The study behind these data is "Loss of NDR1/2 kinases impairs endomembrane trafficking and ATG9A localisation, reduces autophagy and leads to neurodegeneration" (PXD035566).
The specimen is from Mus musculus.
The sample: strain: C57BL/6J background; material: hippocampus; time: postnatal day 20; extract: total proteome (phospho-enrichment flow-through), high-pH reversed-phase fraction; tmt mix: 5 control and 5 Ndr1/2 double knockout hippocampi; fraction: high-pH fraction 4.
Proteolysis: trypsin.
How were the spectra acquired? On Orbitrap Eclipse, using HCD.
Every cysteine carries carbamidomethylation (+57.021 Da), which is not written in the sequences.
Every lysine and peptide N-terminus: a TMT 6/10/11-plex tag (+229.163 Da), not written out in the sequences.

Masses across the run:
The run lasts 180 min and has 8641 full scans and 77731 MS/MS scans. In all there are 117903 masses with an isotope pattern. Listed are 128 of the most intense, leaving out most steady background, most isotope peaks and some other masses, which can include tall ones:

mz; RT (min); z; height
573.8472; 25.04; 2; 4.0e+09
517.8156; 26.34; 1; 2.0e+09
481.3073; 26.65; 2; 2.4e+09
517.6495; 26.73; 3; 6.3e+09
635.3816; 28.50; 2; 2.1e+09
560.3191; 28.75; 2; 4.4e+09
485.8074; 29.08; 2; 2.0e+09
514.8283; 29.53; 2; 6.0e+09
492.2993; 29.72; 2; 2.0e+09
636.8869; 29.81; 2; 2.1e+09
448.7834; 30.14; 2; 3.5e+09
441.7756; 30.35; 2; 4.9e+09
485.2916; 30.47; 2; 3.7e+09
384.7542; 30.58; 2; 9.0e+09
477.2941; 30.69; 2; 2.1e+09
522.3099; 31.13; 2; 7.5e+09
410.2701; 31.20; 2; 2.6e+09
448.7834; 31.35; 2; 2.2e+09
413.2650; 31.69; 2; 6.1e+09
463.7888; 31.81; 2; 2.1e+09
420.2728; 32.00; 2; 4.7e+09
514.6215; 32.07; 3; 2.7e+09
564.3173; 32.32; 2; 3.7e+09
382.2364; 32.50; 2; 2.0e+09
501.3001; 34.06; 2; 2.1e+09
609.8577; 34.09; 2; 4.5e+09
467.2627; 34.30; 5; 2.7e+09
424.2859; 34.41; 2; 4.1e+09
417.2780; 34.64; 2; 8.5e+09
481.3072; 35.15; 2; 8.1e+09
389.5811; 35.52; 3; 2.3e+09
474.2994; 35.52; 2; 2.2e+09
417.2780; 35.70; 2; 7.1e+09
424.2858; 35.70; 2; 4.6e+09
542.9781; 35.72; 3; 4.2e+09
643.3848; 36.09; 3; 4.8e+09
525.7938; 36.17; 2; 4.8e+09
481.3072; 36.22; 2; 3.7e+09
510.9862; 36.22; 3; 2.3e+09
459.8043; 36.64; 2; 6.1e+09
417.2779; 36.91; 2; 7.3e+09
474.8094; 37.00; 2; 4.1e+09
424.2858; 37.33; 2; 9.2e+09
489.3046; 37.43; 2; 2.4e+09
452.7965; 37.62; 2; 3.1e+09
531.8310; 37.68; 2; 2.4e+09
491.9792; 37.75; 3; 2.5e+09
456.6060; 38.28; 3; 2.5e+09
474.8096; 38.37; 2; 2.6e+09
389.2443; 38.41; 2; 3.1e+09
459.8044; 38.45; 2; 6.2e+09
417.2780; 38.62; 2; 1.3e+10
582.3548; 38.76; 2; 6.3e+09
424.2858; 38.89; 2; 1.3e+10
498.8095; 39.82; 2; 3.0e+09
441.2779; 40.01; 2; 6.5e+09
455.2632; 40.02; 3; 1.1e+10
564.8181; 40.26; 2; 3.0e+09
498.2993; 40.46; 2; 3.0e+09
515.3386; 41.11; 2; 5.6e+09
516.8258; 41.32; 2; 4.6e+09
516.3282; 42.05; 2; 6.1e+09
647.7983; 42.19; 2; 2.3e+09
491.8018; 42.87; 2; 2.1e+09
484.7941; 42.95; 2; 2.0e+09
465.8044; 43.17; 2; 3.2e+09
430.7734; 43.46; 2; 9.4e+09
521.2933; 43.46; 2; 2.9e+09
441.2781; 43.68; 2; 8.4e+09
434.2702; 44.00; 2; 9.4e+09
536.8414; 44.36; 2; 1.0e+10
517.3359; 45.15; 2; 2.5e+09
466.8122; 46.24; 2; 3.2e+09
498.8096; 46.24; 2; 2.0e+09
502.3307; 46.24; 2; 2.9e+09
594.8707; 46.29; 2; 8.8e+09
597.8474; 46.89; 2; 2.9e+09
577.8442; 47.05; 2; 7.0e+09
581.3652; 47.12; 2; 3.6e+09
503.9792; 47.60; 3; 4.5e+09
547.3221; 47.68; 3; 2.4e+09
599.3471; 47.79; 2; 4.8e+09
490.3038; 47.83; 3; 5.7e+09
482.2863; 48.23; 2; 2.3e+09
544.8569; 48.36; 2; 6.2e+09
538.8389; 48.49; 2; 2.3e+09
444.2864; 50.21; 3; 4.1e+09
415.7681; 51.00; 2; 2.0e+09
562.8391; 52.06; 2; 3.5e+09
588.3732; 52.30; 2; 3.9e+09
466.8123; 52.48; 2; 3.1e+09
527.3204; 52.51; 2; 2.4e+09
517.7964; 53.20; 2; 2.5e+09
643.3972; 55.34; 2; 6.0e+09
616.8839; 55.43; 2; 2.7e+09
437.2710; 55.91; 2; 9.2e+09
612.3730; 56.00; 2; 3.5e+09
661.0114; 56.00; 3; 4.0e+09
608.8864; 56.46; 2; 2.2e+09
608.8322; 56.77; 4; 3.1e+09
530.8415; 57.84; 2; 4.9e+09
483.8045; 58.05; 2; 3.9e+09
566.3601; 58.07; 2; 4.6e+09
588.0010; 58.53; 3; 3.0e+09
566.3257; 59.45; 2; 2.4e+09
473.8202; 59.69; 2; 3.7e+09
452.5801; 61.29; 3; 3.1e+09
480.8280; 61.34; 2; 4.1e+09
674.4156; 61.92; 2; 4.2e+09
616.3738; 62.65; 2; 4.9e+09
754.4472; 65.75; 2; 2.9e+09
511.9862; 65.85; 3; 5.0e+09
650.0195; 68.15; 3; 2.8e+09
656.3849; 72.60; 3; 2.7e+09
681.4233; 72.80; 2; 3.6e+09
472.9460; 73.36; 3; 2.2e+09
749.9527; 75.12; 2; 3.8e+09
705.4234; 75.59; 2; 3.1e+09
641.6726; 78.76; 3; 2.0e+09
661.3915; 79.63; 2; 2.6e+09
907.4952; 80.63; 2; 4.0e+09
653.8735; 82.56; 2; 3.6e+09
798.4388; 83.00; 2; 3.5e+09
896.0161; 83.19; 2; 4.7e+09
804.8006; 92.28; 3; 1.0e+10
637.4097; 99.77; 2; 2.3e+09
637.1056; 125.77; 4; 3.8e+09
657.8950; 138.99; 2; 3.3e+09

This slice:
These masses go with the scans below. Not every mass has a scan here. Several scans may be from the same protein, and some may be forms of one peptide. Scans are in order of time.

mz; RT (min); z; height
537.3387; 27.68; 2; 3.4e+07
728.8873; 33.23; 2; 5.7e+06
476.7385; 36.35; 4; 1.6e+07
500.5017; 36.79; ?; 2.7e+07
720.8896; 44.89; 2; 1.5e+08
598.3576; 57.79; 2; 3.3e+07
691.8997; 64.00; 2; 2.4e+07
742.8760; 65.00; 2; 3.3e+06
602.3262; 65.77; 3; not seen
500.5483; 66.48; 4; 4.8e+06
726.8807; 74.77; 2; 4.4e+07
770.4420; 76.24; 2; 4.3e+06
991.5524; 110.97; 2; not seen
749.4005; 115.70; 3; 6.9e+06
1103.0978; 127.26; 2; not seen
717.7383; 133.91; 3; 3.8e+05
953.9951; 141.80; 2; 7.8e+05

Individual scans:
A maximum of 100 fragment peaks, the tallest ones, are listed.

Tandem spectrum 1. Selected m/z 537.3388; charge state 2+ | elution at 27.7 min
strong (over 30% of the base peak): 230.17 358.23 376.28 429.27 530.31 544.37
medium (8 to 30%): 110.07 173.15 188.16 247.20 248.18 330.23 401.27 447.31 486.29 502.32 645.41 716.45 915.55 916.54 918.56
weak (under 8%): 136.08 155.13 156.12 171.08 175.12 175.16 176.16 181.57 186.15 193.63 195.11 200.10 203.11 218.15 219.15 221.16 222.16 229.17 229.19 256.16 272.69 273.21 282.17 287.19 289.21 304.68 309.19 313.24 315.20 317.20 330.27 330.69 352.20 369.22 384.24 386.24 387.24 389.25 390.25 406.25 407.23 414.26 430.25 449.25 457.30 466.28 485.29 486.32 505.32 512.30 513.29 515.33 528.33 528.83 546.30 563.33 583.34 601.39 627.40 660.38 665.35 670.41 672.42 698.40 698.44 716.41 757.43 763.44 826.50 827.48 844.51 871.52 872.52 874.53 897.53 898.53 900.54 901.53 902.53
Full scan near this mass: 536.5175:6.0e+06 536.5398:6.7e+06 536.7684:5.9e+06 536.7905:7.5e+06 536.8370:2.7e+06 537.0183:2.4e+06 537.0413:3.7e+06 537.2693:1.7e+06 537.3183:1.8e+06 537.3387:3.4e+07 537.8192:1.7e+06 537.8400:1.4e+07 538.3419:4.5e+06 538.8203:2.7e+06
Assignment: GAATPAK (very high, 99%)
Protein: Nucleolin (Ncl, P09405)
Ion assignments: 376.28 y1, 447.31 y2, 544.37 y3, 645.41 y4, 716.45 y5, 287.19 b1, 358.23 b2, 429.27 b3, 530.31 b4, 698.40 b6, 627.40 y4-H2O, 698.44 y5-H2O, 512.30 b4-H2O, 330.23 a2, 401.27 a3, 502.32 a4, 670.41 a6, 528.33 precursor-H2O++, 528.83 precursor-NH3++, 230.17 intact tag

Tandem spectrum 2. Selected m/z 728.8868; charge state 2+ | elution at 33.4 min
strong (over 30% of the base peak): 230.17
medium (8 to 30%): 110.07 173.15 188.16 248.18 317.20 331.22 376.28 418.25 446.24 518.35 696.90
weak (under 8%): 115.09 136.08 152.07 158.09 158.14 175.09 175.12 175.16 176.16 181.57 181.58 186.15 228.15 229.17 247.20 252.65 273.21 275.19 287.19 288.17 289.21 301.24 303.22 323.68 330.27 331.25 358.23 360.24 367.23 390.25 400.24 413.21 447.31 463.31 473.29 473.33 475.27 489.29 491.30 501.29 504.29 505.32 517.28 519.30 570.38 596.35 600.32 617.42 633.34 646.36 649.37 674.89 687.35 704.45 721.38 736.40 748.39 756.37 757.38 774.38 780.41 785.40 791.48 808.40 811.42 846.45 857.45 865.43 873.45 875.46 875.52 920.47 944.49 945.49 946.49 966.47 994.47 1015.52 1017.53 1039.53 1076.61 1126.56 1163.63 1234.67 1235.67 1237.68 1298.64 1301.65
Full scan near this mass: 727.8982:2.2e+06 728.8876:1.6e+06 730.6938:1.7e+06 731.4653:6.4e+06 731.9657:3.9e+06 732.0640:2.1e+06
Assignment: TSTW(+15.99)SGESK (high, 90%)
Protein: Nucleolin (Ncl, P09405)
Ion assignments: 376.28 y1, 463.31 y2, 649.37 y4, 736.40 y5, 1039.53 y7, 1126.56 y8, 331.22 b1, 418.25 b2, 519.30 b3, 721.38 b4, 808.40 b5, 865.43 b6, 994.47 b7, 920.47 y6-H2O, 400.24 b2-H2O, 501.29 b3-H2O, 303.22 a1, 390.25 a2, 491.30 a3, 780.41 a5, 966.47 a7, 230.17 intact tag

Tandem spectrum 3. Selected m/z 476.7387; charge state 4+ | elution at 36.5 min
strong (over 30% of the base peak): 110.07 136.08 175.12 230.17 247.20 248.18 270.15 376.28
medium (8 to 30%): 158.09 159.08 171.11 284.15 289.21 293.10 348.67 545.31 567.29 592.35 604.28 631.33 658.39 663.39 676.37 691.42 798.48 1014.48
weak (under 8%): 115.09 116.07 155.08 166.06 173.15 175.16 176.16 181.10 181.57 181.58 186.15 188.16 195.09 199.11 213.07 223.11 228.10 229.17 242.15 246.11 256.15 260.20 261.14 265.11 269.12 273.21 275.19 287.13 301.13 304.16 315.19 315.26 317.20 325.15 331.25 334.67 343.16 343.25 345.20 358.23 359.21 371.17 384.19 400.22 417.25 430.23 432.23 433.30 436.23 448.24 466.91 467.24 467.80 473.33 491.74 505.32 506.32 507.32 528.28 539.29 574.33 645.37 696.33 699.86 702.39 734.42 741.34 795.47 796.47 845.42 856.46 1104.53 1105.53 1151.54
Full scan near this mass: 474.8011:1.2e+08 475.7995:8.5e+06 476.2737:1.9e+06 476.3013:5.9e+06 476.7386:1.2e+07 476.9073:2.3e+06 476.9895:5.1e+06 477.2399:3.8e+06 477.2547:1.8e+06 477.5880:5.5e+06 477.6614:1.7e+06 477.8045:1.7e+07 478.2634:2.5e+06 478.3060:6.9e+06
Assignment: no peptide assigned

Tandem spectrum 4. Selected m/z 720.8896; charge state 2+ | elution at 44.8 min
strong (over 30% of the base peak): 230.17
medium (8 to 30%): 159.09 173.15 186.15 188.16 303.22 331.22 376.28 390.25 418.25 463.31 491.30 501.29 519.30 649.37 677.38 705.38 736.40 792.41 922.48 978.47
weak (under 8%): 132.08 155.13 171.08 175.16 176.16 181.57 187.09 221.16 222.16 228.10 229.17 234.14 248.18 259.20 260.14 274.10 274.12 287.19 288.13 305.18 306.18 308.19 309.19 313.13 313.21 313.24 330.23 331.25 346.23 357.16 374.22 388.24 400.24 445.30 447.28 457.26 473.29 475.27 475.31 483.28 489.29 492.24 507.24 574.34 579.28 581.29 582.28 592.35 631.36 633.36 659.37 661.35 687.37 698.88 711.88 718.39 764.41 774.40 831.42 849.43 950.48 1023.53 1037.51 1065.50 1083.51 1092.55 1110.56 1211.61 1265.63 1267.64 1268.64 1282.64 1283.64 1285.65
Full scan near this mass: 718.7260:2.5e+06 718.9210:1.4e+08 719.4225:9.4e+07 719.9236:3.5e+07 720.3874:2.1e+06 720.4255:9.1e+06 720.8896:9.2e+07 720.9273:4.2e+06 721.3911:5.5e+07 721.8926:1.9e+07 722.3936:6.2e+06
Relative to scan 2, the neutral mass is about 15.99 Da lighter. Recurring here: scan 2's b1, b2, b3, y1, y2, y4 and y5. Moved by the same mass: scan 2's b4 to 705.38, b5 to 792.41, b6 to 849.43, b7 to 978.47, y7 to 1023.53.
Assignment: TSTWSGESK (very high, 99%)
Protein: Nucleolin (Ncl, P09405)
Ion assignments: 376.28 y1, 463.31 y2, 592.35 y3, 649.37 y4, 736.40 y5, 922.48 y6, 1023.53 y7, 1110.56 y8, 331.22 b1, 418.25 b2, 519.30 b3, 705.38 b4, 792.41 b5, 849.43 b6, 978.47 b7, 1065.50 b8, 445.30 y2-H2O, 574.34 y3-H2O, 631.36 y4-H2O, 718.39 y5-H2O, 1092.55 y8-H2O, 400.24 b2-H2O, 501.29 b3-H2O, 687.37 b4-H2O, 774.40 b5-H2O, 831.42 b6-H2O, 303.22 a1, 390.25 a2, 491.30 a3, 677.38 a4, 764.41 a5, 950.48 a7, 1037.51 a8, 711.88 precursor-H2O++, 260.14 internal-TW-CO, 274.10 internal-SGE, 274.12 internal-WS, 288.13 internal-TW, 159.09 immonium W, 230.17 intact tag

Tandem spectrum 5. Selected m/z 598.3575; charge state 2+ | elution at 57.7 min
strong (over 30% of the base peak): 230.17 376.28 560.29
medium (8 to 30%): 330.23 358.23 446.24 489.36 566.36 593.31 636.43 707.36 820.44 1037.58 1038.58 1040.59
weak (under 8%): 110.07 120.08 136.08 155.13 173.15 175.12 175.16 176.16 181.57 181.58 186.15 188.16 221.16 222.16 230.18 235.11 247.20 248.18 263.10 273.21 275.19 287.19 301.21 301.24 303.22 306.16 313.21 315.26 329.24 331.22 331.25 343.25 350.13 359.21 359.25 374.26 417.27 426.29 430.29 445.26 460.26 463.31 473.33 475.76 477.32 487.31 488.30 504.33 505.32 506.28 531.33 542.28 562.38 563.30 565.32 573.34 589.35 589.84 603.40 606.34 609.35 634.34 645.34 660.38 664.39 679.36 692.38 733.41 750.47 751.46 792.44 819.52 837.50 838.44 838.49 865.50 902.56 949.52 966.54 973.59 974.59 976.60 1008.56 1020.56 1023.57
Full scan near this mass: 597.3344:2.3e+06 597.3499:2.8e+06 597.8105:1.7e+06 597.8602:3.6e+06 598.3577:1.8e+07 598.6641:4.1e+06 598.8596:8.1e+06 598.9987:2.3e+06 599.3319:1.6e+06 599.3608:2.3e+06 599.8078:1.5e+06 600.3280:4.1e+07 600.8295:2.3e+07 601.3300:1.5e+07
Assignment: EFGAVSK (very high, 99%)
Protein: U3 small nucleolar RNA-associated protein 15 homolog (Utp15, Q8C7V3)
Ion assignments: 376.28 y1, 463.31 y2, 562.38 y3, 837.50 y6, 359.21 b1, 506.28 b2, 563.30 b3, 634.34 b4, 733.41 b5, 820.44 b6, 359.25 y1-NH3, 331.22 a1, 606.34 a4, 792.44 a6, 589.35 precursor-H2O++, 589.84 precursor-NH3++, 120.08 immonium F, 230.17 intact tag

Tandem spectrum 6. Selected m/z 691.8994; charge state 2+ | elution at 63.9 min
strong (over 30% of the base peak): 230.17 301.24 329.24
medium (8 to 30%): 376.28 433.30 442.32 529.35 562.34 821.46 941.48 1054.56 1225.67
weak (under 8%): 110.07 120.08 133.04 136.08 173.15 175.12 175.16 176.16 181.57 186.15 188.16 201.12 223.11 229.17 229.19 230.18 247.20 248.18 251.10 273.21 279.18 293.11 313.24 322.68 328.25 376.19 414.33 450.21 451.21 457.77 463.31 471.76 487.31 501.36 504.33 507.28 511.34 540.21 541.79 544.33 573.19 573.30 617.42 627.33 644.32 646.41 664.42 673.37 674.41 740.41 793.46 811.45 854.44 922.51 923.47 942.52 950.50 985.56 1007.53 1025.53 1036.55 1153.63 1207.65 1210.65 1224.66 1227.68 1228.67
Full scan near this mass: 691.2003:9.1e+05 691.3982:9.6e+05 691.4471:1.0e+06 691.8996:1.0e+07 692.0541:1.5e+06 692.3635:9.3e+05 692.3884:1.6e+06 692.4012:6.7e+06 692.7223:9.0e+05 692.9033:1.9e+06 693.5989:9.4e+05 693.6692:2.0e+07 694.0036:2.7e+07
Assignment: VISYEEGK (very high, 99%)
Protein: GTP-binding protein Rheb (Rheb, Q921J2)
Ion assignments: 376.28 y1, 433.30 y2, 562.34 y3, 854.44 y5, 941.48 y6, 1054.56 y7, 329.24 b1, 442.32 b2, 529.35 b3, 821.46 b5, 950.50 b6, 1007.53 b7, 544.33 y3-H2O, 673.37 y4-H2O, 923.47 y6-H2O, 1036.55 y7-H2O, 511.34 b3-H2O, 674.41 b4-H2O, 301.24 a1, 414.33 a2, 501.36 a3, 793.46 a5, 922.51 a6, 201.12 internal-IS, 223.11 internal-SY-CO, 251.10 internal-SY, 293.11 internal-YE, 136.08 immonium Y, 230.17 intact tag

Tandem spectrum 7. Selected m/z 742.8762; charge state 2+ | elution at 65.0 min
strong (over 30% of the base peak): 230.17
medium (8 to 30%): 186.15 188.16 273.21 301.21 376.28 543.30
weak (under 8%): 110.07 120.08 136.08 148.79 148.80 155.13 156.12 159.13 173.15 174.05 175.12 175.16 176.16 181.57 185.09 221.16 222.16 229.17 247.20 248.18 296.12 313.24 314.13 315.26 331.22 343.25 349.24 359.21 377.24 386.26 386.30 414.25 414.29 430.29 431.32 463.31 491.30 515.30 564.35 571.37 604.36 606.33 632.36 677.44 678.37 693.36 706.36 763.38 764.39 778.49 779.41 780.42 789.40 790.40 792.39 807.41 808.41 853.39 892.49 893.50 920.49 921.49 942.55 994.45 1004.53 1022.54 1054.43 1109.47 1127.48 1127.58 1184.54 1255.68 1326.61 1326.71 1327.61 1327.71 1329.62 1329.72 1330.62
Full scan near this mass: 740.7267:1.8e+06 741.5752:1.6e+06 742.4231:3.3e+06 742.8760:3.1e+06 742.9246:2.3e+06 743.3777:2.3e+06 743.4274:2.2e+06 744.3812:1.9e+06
Assignment: ALW(+31.99)CSDDK (high, 90%)
Protein: Serine-threonine kinase receptor-associated protein (Strap, Q9Z1Z2)
Ion assignments: 376.28 y1, 491.30 y2, 606.33 y3, 693.36 y4, 853.39 y5, 1184.54 y7, 301.21 b1, 414.29 b2, 632.36 b3, 792.39 b4, 994.45 b6, 1109.47 b7, 1054.43 y6-NH3, 273.21 a1, 386.30 a2, 604.36 a3, 764.39 a4, 230.17 intact tag

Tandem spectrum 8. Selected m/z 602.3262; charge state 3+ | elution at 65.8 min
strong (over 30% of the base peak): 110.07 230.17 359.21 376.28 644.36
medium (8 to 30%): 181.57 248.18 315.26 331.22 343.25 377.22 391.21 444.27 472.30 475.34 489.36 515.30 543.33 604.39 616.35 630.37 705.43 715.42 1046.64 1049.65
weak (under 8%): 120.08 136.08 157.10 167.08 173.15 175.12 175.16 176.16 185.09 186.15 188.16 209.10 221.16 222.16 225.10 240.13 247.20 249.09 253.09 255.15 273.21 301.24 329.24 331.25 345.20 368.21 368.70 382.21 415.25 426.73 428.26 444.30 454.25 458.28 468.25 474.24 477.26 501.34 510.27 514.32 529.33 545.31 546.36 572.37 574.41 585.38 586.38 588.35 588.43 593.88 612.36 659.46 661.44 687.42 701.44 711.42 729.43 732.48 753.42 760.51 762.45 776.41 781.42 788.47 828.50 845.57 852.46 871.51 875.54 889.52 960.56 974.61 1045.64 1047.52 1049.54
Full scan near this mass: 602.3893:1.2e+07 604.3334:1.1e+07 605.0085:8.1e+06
Assignment: LWDHATM(+15.99)TEVK (very high, 99%)
Protein: Serine-threonine kinase receptor-associated protein (Strap, Q9Z1Z2)
Ion assignments: 376.28 y1, 475.34 y2, 604.39 y3, 705.43 y4, 343.25 b1, 529.33 b2, 644.36 b3, 781.42 b4, 391.21 b4++, 852.46 b5, 426.73 b5++, 477.26 b6++, 586.38 y3-H2O, 687.42 y4-H2O, 788.47 y5-CH4SO, 889.52 y6-CH4SO, 960.56 y7-CH4SO, 382.21 b4-H2O++, 468.25 b6-H2O++, 315.26 a1, 501.34 a2, 753.42 a4, 110.07 immonium H, 230.17 intact tag
Probable co-eluting peptide: EIASVVK (2+), giving 472.30 b2, 543.33 b3, 574.41 y3, 630.37 b4, 661.44 y4, 729.43 b5, 732.48 y5, 828.50 b6, 845.57 y6

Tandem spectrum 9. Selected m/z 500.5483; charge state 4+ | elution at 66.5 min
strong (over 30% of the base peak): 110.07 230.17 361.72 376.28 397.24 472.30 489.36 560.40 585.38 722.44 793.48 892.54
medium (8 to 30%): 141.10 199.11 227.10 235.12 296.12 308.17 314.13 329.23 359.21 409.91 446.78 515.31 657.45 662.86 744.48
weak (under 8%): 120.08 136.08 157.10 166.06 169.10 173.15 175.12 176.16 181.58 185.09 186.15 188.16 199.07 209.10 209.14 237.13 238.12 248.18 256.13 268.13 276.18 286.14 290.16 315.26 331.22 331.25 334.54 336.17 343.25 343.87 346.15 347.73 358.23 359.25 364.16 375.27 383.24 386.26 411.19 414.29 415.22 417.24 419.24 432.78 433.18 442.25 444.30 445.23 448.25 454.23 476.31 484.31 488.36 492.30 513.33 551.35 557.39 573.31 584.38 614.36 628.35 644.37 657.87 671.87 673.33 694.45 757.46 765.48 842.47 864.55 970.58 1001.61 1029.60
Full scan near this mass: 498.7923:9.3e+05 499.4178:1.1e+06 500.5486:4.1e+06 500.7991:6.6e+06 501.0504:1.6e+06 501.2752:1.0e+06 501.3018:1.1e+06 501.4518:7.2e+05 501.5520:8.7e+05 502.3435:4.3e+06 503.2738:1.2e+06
Assignment: ELLHAVHPESPALK (very high, 99%)
Protein: Phosphatidylinositol-3,5-bisphosphate 3-phosphatase MTMR6 (Mtmr6, Q8VE11)
Ion assignments: 376.28 y1, 489.36 y2, 560.40 y3, 657.45 y4, 329.23 y4++, 744.48 y5, 970.58 y7, 359.21 b1, 472.30 b2, 585.38 b3, 722.44 b4, 361.72 b4++, 793.48 b5, 397.24 b5++, 892.54 b6, 446.78 b6++, 1029.60 b7, 515.31 b7++, 343.87 b7+++, 628.35 b9++, 419.24 b9+++, 671.87 b10++, 448.25 b10+++, 359.25 y1-NH3, 662.86 b10-H2O++, 331.22 a1, 444.30 a2, 557.39 a3, 694.45 a4, 765.48 a5, 864.55 a6, 1001.61 a7, 141.10 internal-PA-CO, 157.10 internal-SP-CO, 169.10 internal-PA, 185.09 internal-SP, 199.11 internal-PE-CO, 209.10 internal-HA, 209.14 internal-VH-CO, 227.10 internal-PE, 235.12 internal-HP, 237.13 internal-VH, 238.12 internal-SPA-H2O, 256.13 internal-SPA, 296.12 internal-PES-H2O, 308.17 internal-HAV, 314.13 internal-PES, 346.15 internal-HPE-H2O, 364.16 internal-HPE, 411.19 internal-PESP, 445.23 internal-HAVH, 110.07 immonium H, 230.17 intact tag

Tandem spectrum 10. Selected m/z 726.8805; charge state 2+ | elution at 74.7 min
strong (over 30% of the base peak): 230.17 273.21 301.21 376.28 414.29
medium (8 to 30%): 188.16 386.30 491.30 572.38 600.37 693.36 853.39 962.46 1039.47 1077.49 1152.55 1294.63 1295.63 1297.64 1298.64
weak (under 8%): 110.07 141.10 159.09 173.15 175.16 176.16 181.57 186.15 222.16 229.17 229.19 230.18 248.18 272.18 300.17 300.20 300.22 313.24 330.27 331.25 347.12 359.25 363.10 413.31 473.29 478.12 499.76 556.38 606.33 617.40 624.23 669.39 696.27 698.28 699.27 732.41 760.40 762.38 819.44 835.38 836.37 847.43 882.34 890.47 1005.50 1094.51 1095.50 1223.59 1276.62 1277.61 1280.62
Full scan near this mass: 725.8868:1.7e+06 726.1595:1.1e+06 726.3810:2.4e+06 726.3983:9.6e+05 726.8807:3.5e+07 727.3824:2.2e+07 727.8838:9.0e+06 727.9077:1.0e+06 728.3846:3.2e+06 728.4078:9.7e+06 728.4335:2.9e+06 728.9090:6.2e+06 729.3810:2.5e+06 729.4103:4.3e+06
Compared with scan 7, the neutral mass is about 31.99 Da lighter. Recurring here: scan 7's b1, b2, y1, y2, y3, y4 and y5. Shifted by that mass: scan 7's b3 to 600.37, b4 to 760.40, b6 to 962.46, b7 to 1077.49, y7 to 1152.55.
Assignment: ALWCSDDK (very high, 99%)
Protein: Serine-threonine kinase receptor-associated protein (Strap, Q9Z1Z2)
Ion assignments: 376.28 y1, 491.30 y2, 606.33 y3, 693.36 y4, 853.39 y5, 1039.47 y6, 1152.55 y7, 301.21 b1, 414.29 b2, 600.37 b3, 760.40 b4, 847.43 b5, 962.46 b6, 1077.49 b7, 359.25 y1-NH3, 473.29 y2-H2O, 835.38 y5-H2O, 836.37 y5-NH3, 273.21 a1, 386.30 a2, 572.38 a3, 732.41 a4, 819.44 a5, 272.18 internal-LW-CO, 300.17 internal-LW, 347.12 internal-WC, 363.10 internal-CSD, 478.12 internal-CSDD, 159.09 immonium W, 230.17 intact tag

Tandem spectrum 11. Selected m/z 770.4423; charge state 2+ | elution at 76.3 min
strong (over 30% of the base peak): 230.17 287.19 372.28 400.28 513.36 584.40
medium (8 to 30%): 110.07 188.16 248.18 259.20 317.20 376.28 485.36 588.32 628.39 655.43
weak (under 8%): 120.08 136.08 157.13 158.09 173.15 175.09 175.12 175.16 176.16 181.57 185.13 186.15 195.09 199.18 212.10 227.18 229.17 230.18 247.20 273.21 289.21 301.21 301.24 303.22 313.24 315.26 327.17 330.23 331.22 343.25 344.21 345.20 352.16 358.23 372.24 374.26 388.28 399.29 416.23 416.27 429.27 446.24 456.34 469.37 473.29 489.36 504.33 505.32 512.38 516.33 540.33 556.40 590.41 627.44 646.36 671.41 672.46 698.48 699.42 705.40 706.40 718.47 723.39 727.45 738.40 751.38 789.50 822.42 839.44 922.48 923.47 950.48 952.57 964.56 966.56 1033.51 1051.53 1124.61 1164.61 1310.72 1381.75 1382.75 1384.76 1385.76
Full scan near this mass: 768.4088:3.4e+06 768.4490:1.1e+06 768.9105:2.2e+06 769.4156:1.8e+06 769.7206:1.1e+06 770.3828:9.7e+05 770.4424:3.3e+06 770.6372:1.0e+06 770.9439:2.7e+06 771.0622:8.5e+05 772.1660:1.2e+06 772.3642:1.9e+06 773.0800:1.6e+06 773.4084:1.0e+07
Assignment: SVGDYAQTLK (high, 90%)
Protein: Transmembrane protein 209 (Tmem209, Q8BRG8)
Ion assignments: 376.28 y1, 489.36 y2, 590.41 y3, 718.47 y4, 789.50 y5, 952.57 y6, 1124.61 y8, 317.20 b1, 416.27 b2, 473.29 b3, 588.32 b4, 751.38 b5, 822.42 b6, 950.48 b7, 1051.53 b8, 1164.61 b9, 1033.51 b8-H2O, 289.21 a1, 388.28 a2, 723.39 a5, 922.48 a7, 136.08 immonium Y, 230.17 intact tag

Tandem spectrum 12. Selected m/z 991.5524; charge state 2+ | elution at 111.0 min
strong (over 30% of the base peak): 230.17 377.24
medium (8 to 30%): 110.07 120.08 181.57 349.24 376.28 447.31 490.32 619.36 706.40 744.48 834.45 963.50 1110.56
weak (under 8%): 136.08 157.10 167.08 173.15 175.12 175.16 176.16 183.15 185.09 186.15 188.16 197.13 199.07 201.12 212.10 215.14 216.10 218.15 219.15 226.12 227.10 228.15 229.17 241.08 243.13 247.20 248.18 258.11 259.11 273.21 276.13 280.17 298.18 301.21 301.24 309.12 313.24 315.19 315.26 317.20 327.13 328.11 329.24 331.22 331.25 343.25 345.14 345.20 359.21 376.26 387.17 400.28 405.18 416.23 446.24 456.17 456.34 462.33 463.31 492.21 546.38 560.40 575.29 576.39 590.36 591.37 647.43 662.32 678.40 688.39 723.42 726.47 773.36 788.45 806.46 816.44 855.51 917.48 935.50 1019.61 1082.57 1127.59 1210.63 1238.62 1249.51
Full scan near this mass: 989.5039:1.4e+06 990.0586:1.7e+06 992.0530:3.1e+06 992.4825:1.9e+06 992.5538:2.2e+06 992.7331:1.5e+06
Assignment: FLESQEFQPSIAK (very high, 99%)
Protein: Serine/threonine-protein phosphatase 2A 56 kDa regulatory subunit epsilon isoform (Ppp2r5e, Q61151)
Ion assignments: 376.28 y1, 447.31 y2, 560.40 y3, 647.43 y4, 744.48 y5, 1019.61 y7, 377.24 b1, 490.32 b2, 619.36 b3, 706.40 b4, 834.45 b5, 963.50 b6, 1110.56 b7, 1238.62 b8, 726.47 y5-H2O, 855.51 y6-NH3, 688.39 b4-H2O, 816.44 b5-H2O, 349.24 a1, 462.33 a2, 591.37 a3, 678.40 a4, 806.46 a5, 935.50 a6, 1082.57 a7, 1210.63 a8, 157.10 internal-PS-CO, 167.08 internal-PS-H2O, 185.09 internal-PS, 201.12 internal-SI, 215.14 internal-LE-CO, 216.10 internal-SQ, 226.12 internal-QP, 243.13 internal-LE, 258.11 internal-QE, 276.13 internal-FQ, 280.17 internal-PSI-H2O, 298.18 internal-PSI, 327.13 internal-ESQ-H2O, 345.14 internal-ESQ, 387.17 internal-QEF-H2O, 405.18 internal-QEF, 492.21 internal-SQEF, 120.08 immonium F, 230.17 intact tag

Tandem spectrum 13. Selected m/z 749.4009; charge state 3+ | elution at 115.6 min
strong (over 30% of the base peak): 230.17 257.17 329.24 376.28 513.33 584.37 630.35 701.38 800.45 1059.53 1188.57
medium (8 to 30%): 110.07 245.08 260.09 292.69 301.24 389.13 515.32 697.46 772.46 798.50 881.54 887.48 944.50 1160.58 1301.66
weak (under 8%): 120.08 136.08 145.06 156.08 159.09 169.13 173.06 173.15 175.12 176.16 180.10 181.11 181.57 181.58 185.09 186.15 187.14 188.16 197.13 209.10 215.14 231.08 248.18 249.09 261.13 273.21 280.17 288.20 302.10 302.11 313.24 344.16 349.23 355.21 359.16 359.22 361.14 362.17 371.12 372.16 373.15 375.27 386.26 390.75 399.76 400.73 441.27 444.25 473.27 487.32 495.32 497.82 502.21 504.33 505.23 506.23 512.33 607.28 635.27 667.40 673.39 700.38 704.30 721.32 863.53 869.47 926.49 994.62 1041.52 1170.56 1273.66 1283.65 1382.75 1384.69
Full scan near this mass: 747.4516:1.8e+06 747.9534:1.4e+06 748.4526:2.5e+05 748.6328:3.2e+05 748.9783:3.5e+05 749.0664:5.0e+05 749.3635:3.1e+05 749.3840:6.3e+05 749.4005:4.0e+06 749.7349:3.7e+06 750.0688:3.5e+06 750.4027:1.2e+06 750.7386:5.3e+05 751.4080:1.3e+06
Assignment: VWDAVSGDELM(+15.99)TLAHK (very high, 99%)
Protein: Serine-threonine kinase receptor-associated protein (Strap, Q9Z1Z2)
Ion assignments: 376.28 y1, 513.33 y2, 257.17 y2++, 584.37 y3, 292.69 y3++, 697.46 y4, 349.23 y4++, 798.50 y5, 399.76 y5++, 473.27 y6++, 329.24 b1, 515.32 b2, 630.35 b3, 701.38 b4, 800.45 b5, 887.48 b6, 944.50 b7, 1059.53 b8, 1188.57 b9, 1301.66 b10, 495.32 y2-H2O, 390.75 y5-H2O++, 881.54 y6-CH4SO, 441.27 y6-CH4SO++, 994.62 y7-CH4SO, 1382.75 y11-CH4SO, 869.47 b6-H2O, 926.49 b7-H2O, 1041.52 b8-H2O, 1170.56 b9-H2O, 1283.65 b10-H2O, 1384.69 b11-CH4SO, 301.24 a1, 487.32 a2, 673.39 a4, 772.46 a5, 1160.58 a9, 1273.66 a10, 145.06 internal-SG, 173.06 internal-GD, 181.11 internal-AH-CO, 187.14 internal-TL-CO, 197.13 internal-TL-H2O, 209.10 internal-AH, 215.14 internal-TL, 231.08 internal-M(+15.99)T-H2O, 245.08 internal-DE, 249.09 internal-M(+15.99)T, 260.09 internal-SGD, 261.13 internal-LM(+15.99), 302.10 internal-GDE, 302.11 internal-WD, 344.16 internal-LM(+15.99)T-H2O, 359.16 internal-VSGD, 362.17 internal-LM(+15.99)T, 373.15 internal-WDA, 389.13 internal-SGDE, 110.07 immonium H, 159.09 immonium W, 230.17 intact tag

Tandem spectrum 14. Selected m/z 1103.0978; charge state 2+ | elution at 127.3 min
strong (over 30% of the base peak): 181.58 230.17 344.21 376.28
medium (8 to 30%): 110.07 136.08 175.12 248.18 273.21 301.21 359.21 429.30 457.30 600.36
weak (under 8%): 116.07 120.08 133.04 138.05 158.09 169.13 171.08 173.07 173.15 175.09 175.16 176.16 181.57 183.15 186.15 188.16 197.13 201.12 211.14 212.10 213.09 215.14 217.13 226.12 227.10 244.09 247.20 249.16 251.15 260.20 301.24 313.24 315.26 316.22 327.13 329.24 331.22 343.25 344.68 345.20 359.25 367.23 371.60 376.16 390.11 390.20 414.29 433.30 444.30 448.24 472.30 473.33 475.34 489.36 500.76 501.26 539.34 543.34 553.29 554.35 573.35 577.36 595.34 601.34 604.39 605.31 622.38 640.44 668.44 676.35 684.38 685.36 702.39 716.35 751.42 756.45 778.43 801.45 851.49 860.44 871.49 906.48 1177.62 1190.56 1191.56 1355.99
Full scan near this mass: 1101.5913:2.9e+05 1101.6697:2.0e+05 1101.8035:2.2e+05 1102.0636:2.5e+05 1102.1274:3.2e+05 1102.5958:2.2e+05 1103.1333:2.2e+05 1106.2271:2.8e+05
Assignment: no peptide assigned

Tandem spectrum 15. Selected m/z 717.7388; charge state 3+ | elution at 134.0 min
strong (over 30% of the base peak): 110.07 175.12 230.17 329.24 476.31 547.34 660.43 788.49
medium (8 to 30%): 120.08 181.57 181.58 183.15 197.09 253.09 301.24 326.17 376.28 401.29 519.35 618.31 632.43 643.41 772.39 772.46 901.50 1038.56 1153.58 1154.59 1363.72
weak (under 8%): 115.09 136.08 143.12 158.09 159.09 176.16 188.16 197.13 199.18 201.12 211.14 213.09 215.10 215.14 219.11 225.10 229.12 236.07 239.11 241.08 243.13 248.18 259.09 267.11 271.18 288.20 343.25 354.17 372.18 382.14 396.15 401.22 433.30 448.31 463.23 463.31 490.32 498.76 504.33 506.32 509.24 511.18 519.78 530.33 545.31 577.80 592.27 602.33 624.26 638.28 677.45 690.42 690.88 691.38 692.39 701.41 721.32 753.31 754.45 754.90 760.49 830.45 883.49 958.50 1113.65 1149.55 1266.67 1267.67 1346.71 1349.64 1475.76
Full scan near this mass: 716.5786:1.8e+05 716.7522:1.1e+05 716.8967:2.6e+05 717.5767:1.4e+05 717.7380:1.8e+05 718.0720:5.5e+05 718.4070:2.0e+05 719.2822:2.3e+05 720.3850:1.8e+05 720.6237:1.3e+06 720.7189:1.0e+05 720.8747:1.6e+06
Assignment: VFALQPLDHEELELLR (very high, 99%)
Protein: Protocadherin alpha-4 (Pcdha4, O88689)
Ion assignments: 175.12 y1, 288.20 y2, 401.29 y3, 530.33 y4, 643.41 y5, 772.46 y6, 901.50 y7, 1038.56 y8, 519.78 y8++, 1153.58 y9, 1266.67 y10, 1363.72 y11, 329.24 b1, 476.31 b2, 547.34 b3, 660.43 b4, 788.49 b5, 1113.65 b8, 754.90 b11++, 158.09 y1-NH3, 271.18 y2-NH3, 754.45 y6-H2O, 883.49 y7-H2O, 1346.71 y11-NH3, 301.24 a1, 448.31 a2, 519.35 a3, 632.43 a4, 760.49 a5, 183.15 internal-PL-CO, 201.12 internal-LD-CO, 211.14 internal-PL, 215.14 internal-EL-CO, 219.11 internal-FA, 225.10 internal-DH-CO, 229.12 internal-LD, 239.11 internal-HE-CO, 241.08 internal-EE-H2O, 243.13 internal-EL, 253.09 internal-DH, 259.09 internal-EE, 267.11 internal-HE, 326.17 internal-PLD, 354.17 internal-EEL-H2O, 372.18 internal-EEL, 382.14 internal-DHE, 396.15 internal-HEE, 463.23 internal-PLDH, 509.24 internal-HEEL, 511.18 internal-DHEE, 592.27 internal-PLDHE, 721.32 internal-PLDHEE, 110.07 immonium H, 120.08 immonium F, 230.17 intact tag, 1154.59 y9 isotope

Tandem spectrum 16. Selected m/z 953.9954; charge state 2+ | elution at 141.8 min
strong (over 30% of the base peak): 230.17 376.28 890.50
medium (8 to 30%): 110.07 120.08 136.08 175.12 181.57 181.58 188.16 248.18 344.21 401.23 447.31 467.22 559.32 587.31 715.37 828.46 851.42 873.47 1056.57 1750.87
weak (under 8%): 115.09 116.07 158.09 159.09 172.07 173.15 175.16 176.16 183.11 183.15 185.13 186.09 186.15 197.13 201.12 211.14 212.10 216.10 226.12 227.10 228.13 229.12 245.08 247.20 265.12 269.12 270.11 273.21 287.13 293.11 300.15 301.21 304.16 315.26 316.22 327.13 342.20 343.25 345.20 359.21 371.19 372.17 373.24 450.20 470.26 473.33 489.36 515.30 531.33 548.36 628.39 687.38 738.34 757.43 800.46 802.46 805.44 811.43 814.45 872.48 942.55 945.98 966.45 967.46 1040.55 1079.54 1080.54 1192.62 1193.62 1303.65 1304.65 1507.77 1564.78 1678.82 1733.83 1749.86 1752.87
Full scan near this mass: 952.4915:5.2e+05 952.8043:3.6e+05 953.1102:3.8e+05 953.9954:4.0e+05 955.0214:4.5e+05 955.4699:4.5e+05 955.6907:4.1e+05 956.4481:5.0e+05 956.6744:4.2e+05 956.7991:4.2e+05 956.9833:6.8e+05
Assignment: NGWQLIDLAAEYER (very high, 99%)
Protein: Phosphatidylinositol-3,5-bisphosphate 3-phosphatase MTMR6 (Mtmr6, Q8VE11)
Ion assignments: 175.12 y1, 304.16 y2, 467.22 y3, 738.34 y6, 851.42 y7, 966.45 y8, 1079.54 y9, 1192.62 y10, 344.21 b1, 401.23 b2, 587.31 b3, 715.37 b4, 828.46 b5, 1056.57 b7, 158.09 y1-NH3, 287.13 y2-NH3, 450.20 y3-NH3, 1303.65 y11-NH3, 811.43 b5-NH3, 316.22 a1, 373.24 a2, 559.32 a3, 687.38 a4, 800.46 a5, 300.15 internal-DLA, 342.20 internal-LID, 371.19 internal-DLAA, 372.17 internal-GWQ, 470.26 internal-QLID, 136.08 immonium Y, 159.09 immonium W, 230.17 intact tag, 1080.54 y9 isotope, 1193.62 y10 isotope, 1304.65 y11-NH3 isotope

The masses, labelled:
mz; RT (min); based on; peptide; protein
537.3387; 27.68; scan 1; GAATPAK; Ncl
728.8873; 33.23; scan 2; TSTW(+15.99)SGESK; Ncl
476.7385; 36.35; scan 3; not assigned; -
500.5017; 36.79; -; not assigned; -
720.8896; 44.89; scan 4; TSTWSGESK; Ncl
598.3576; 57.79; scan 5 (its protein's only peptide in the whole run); EFGAVSK; Utp15 (rests on one peptide)
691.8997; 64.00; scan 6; VISYEEGK; Rheb
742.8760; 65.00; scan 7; ALW(+31.99)CSDDK; Strap
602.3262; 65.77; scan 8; LWDHATM(+15.99)TEVK; Strap
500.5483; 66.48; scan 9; ELLHAVHPESPALK; Mtmr6
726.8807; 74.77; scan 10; ALWCSDDK; Strap
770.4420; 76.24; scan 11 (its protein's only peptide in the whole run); SVGDYAQTLK; Tmem209 (rests on one peptide)
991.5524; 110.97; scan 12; FLESQEFQPSIAK; Ppp2r5e
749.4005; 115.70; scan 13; VWDAVSGDELM(+15.99)TLAHK; Strap
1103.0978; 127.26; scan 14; not assigned; -
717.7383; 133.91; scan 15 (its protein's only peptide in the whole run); VFALQPLDHEELELLR; Pcdha4 (rests on one peptide)
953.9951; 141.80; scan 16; NGWQLIDLAAEYER; Mtmr6

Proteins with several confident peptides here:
- Scans 1, 2 and 4: 2 peptides of Nucleolin (Ncl, P09405). These scans cover residues 126-132 and 479-487 of its 707 residues.
- Scans 7, 8, 10 and 13: 3 peptides of Serine-threonine kinase receptor-associated protein (Strap, Q9Z1Z2). These scans cover residues 85-100, 149-156 and 168-178 of its 350 residues.
- Scans 9 and 16: 2 peptides of Phosphatidylinositol-3,5-bisphosphate 3-phosphatase MTMR6 (Mtmr6, Q8VE11). These scans cover residues 123-136 and 548-561 of its 617 residues.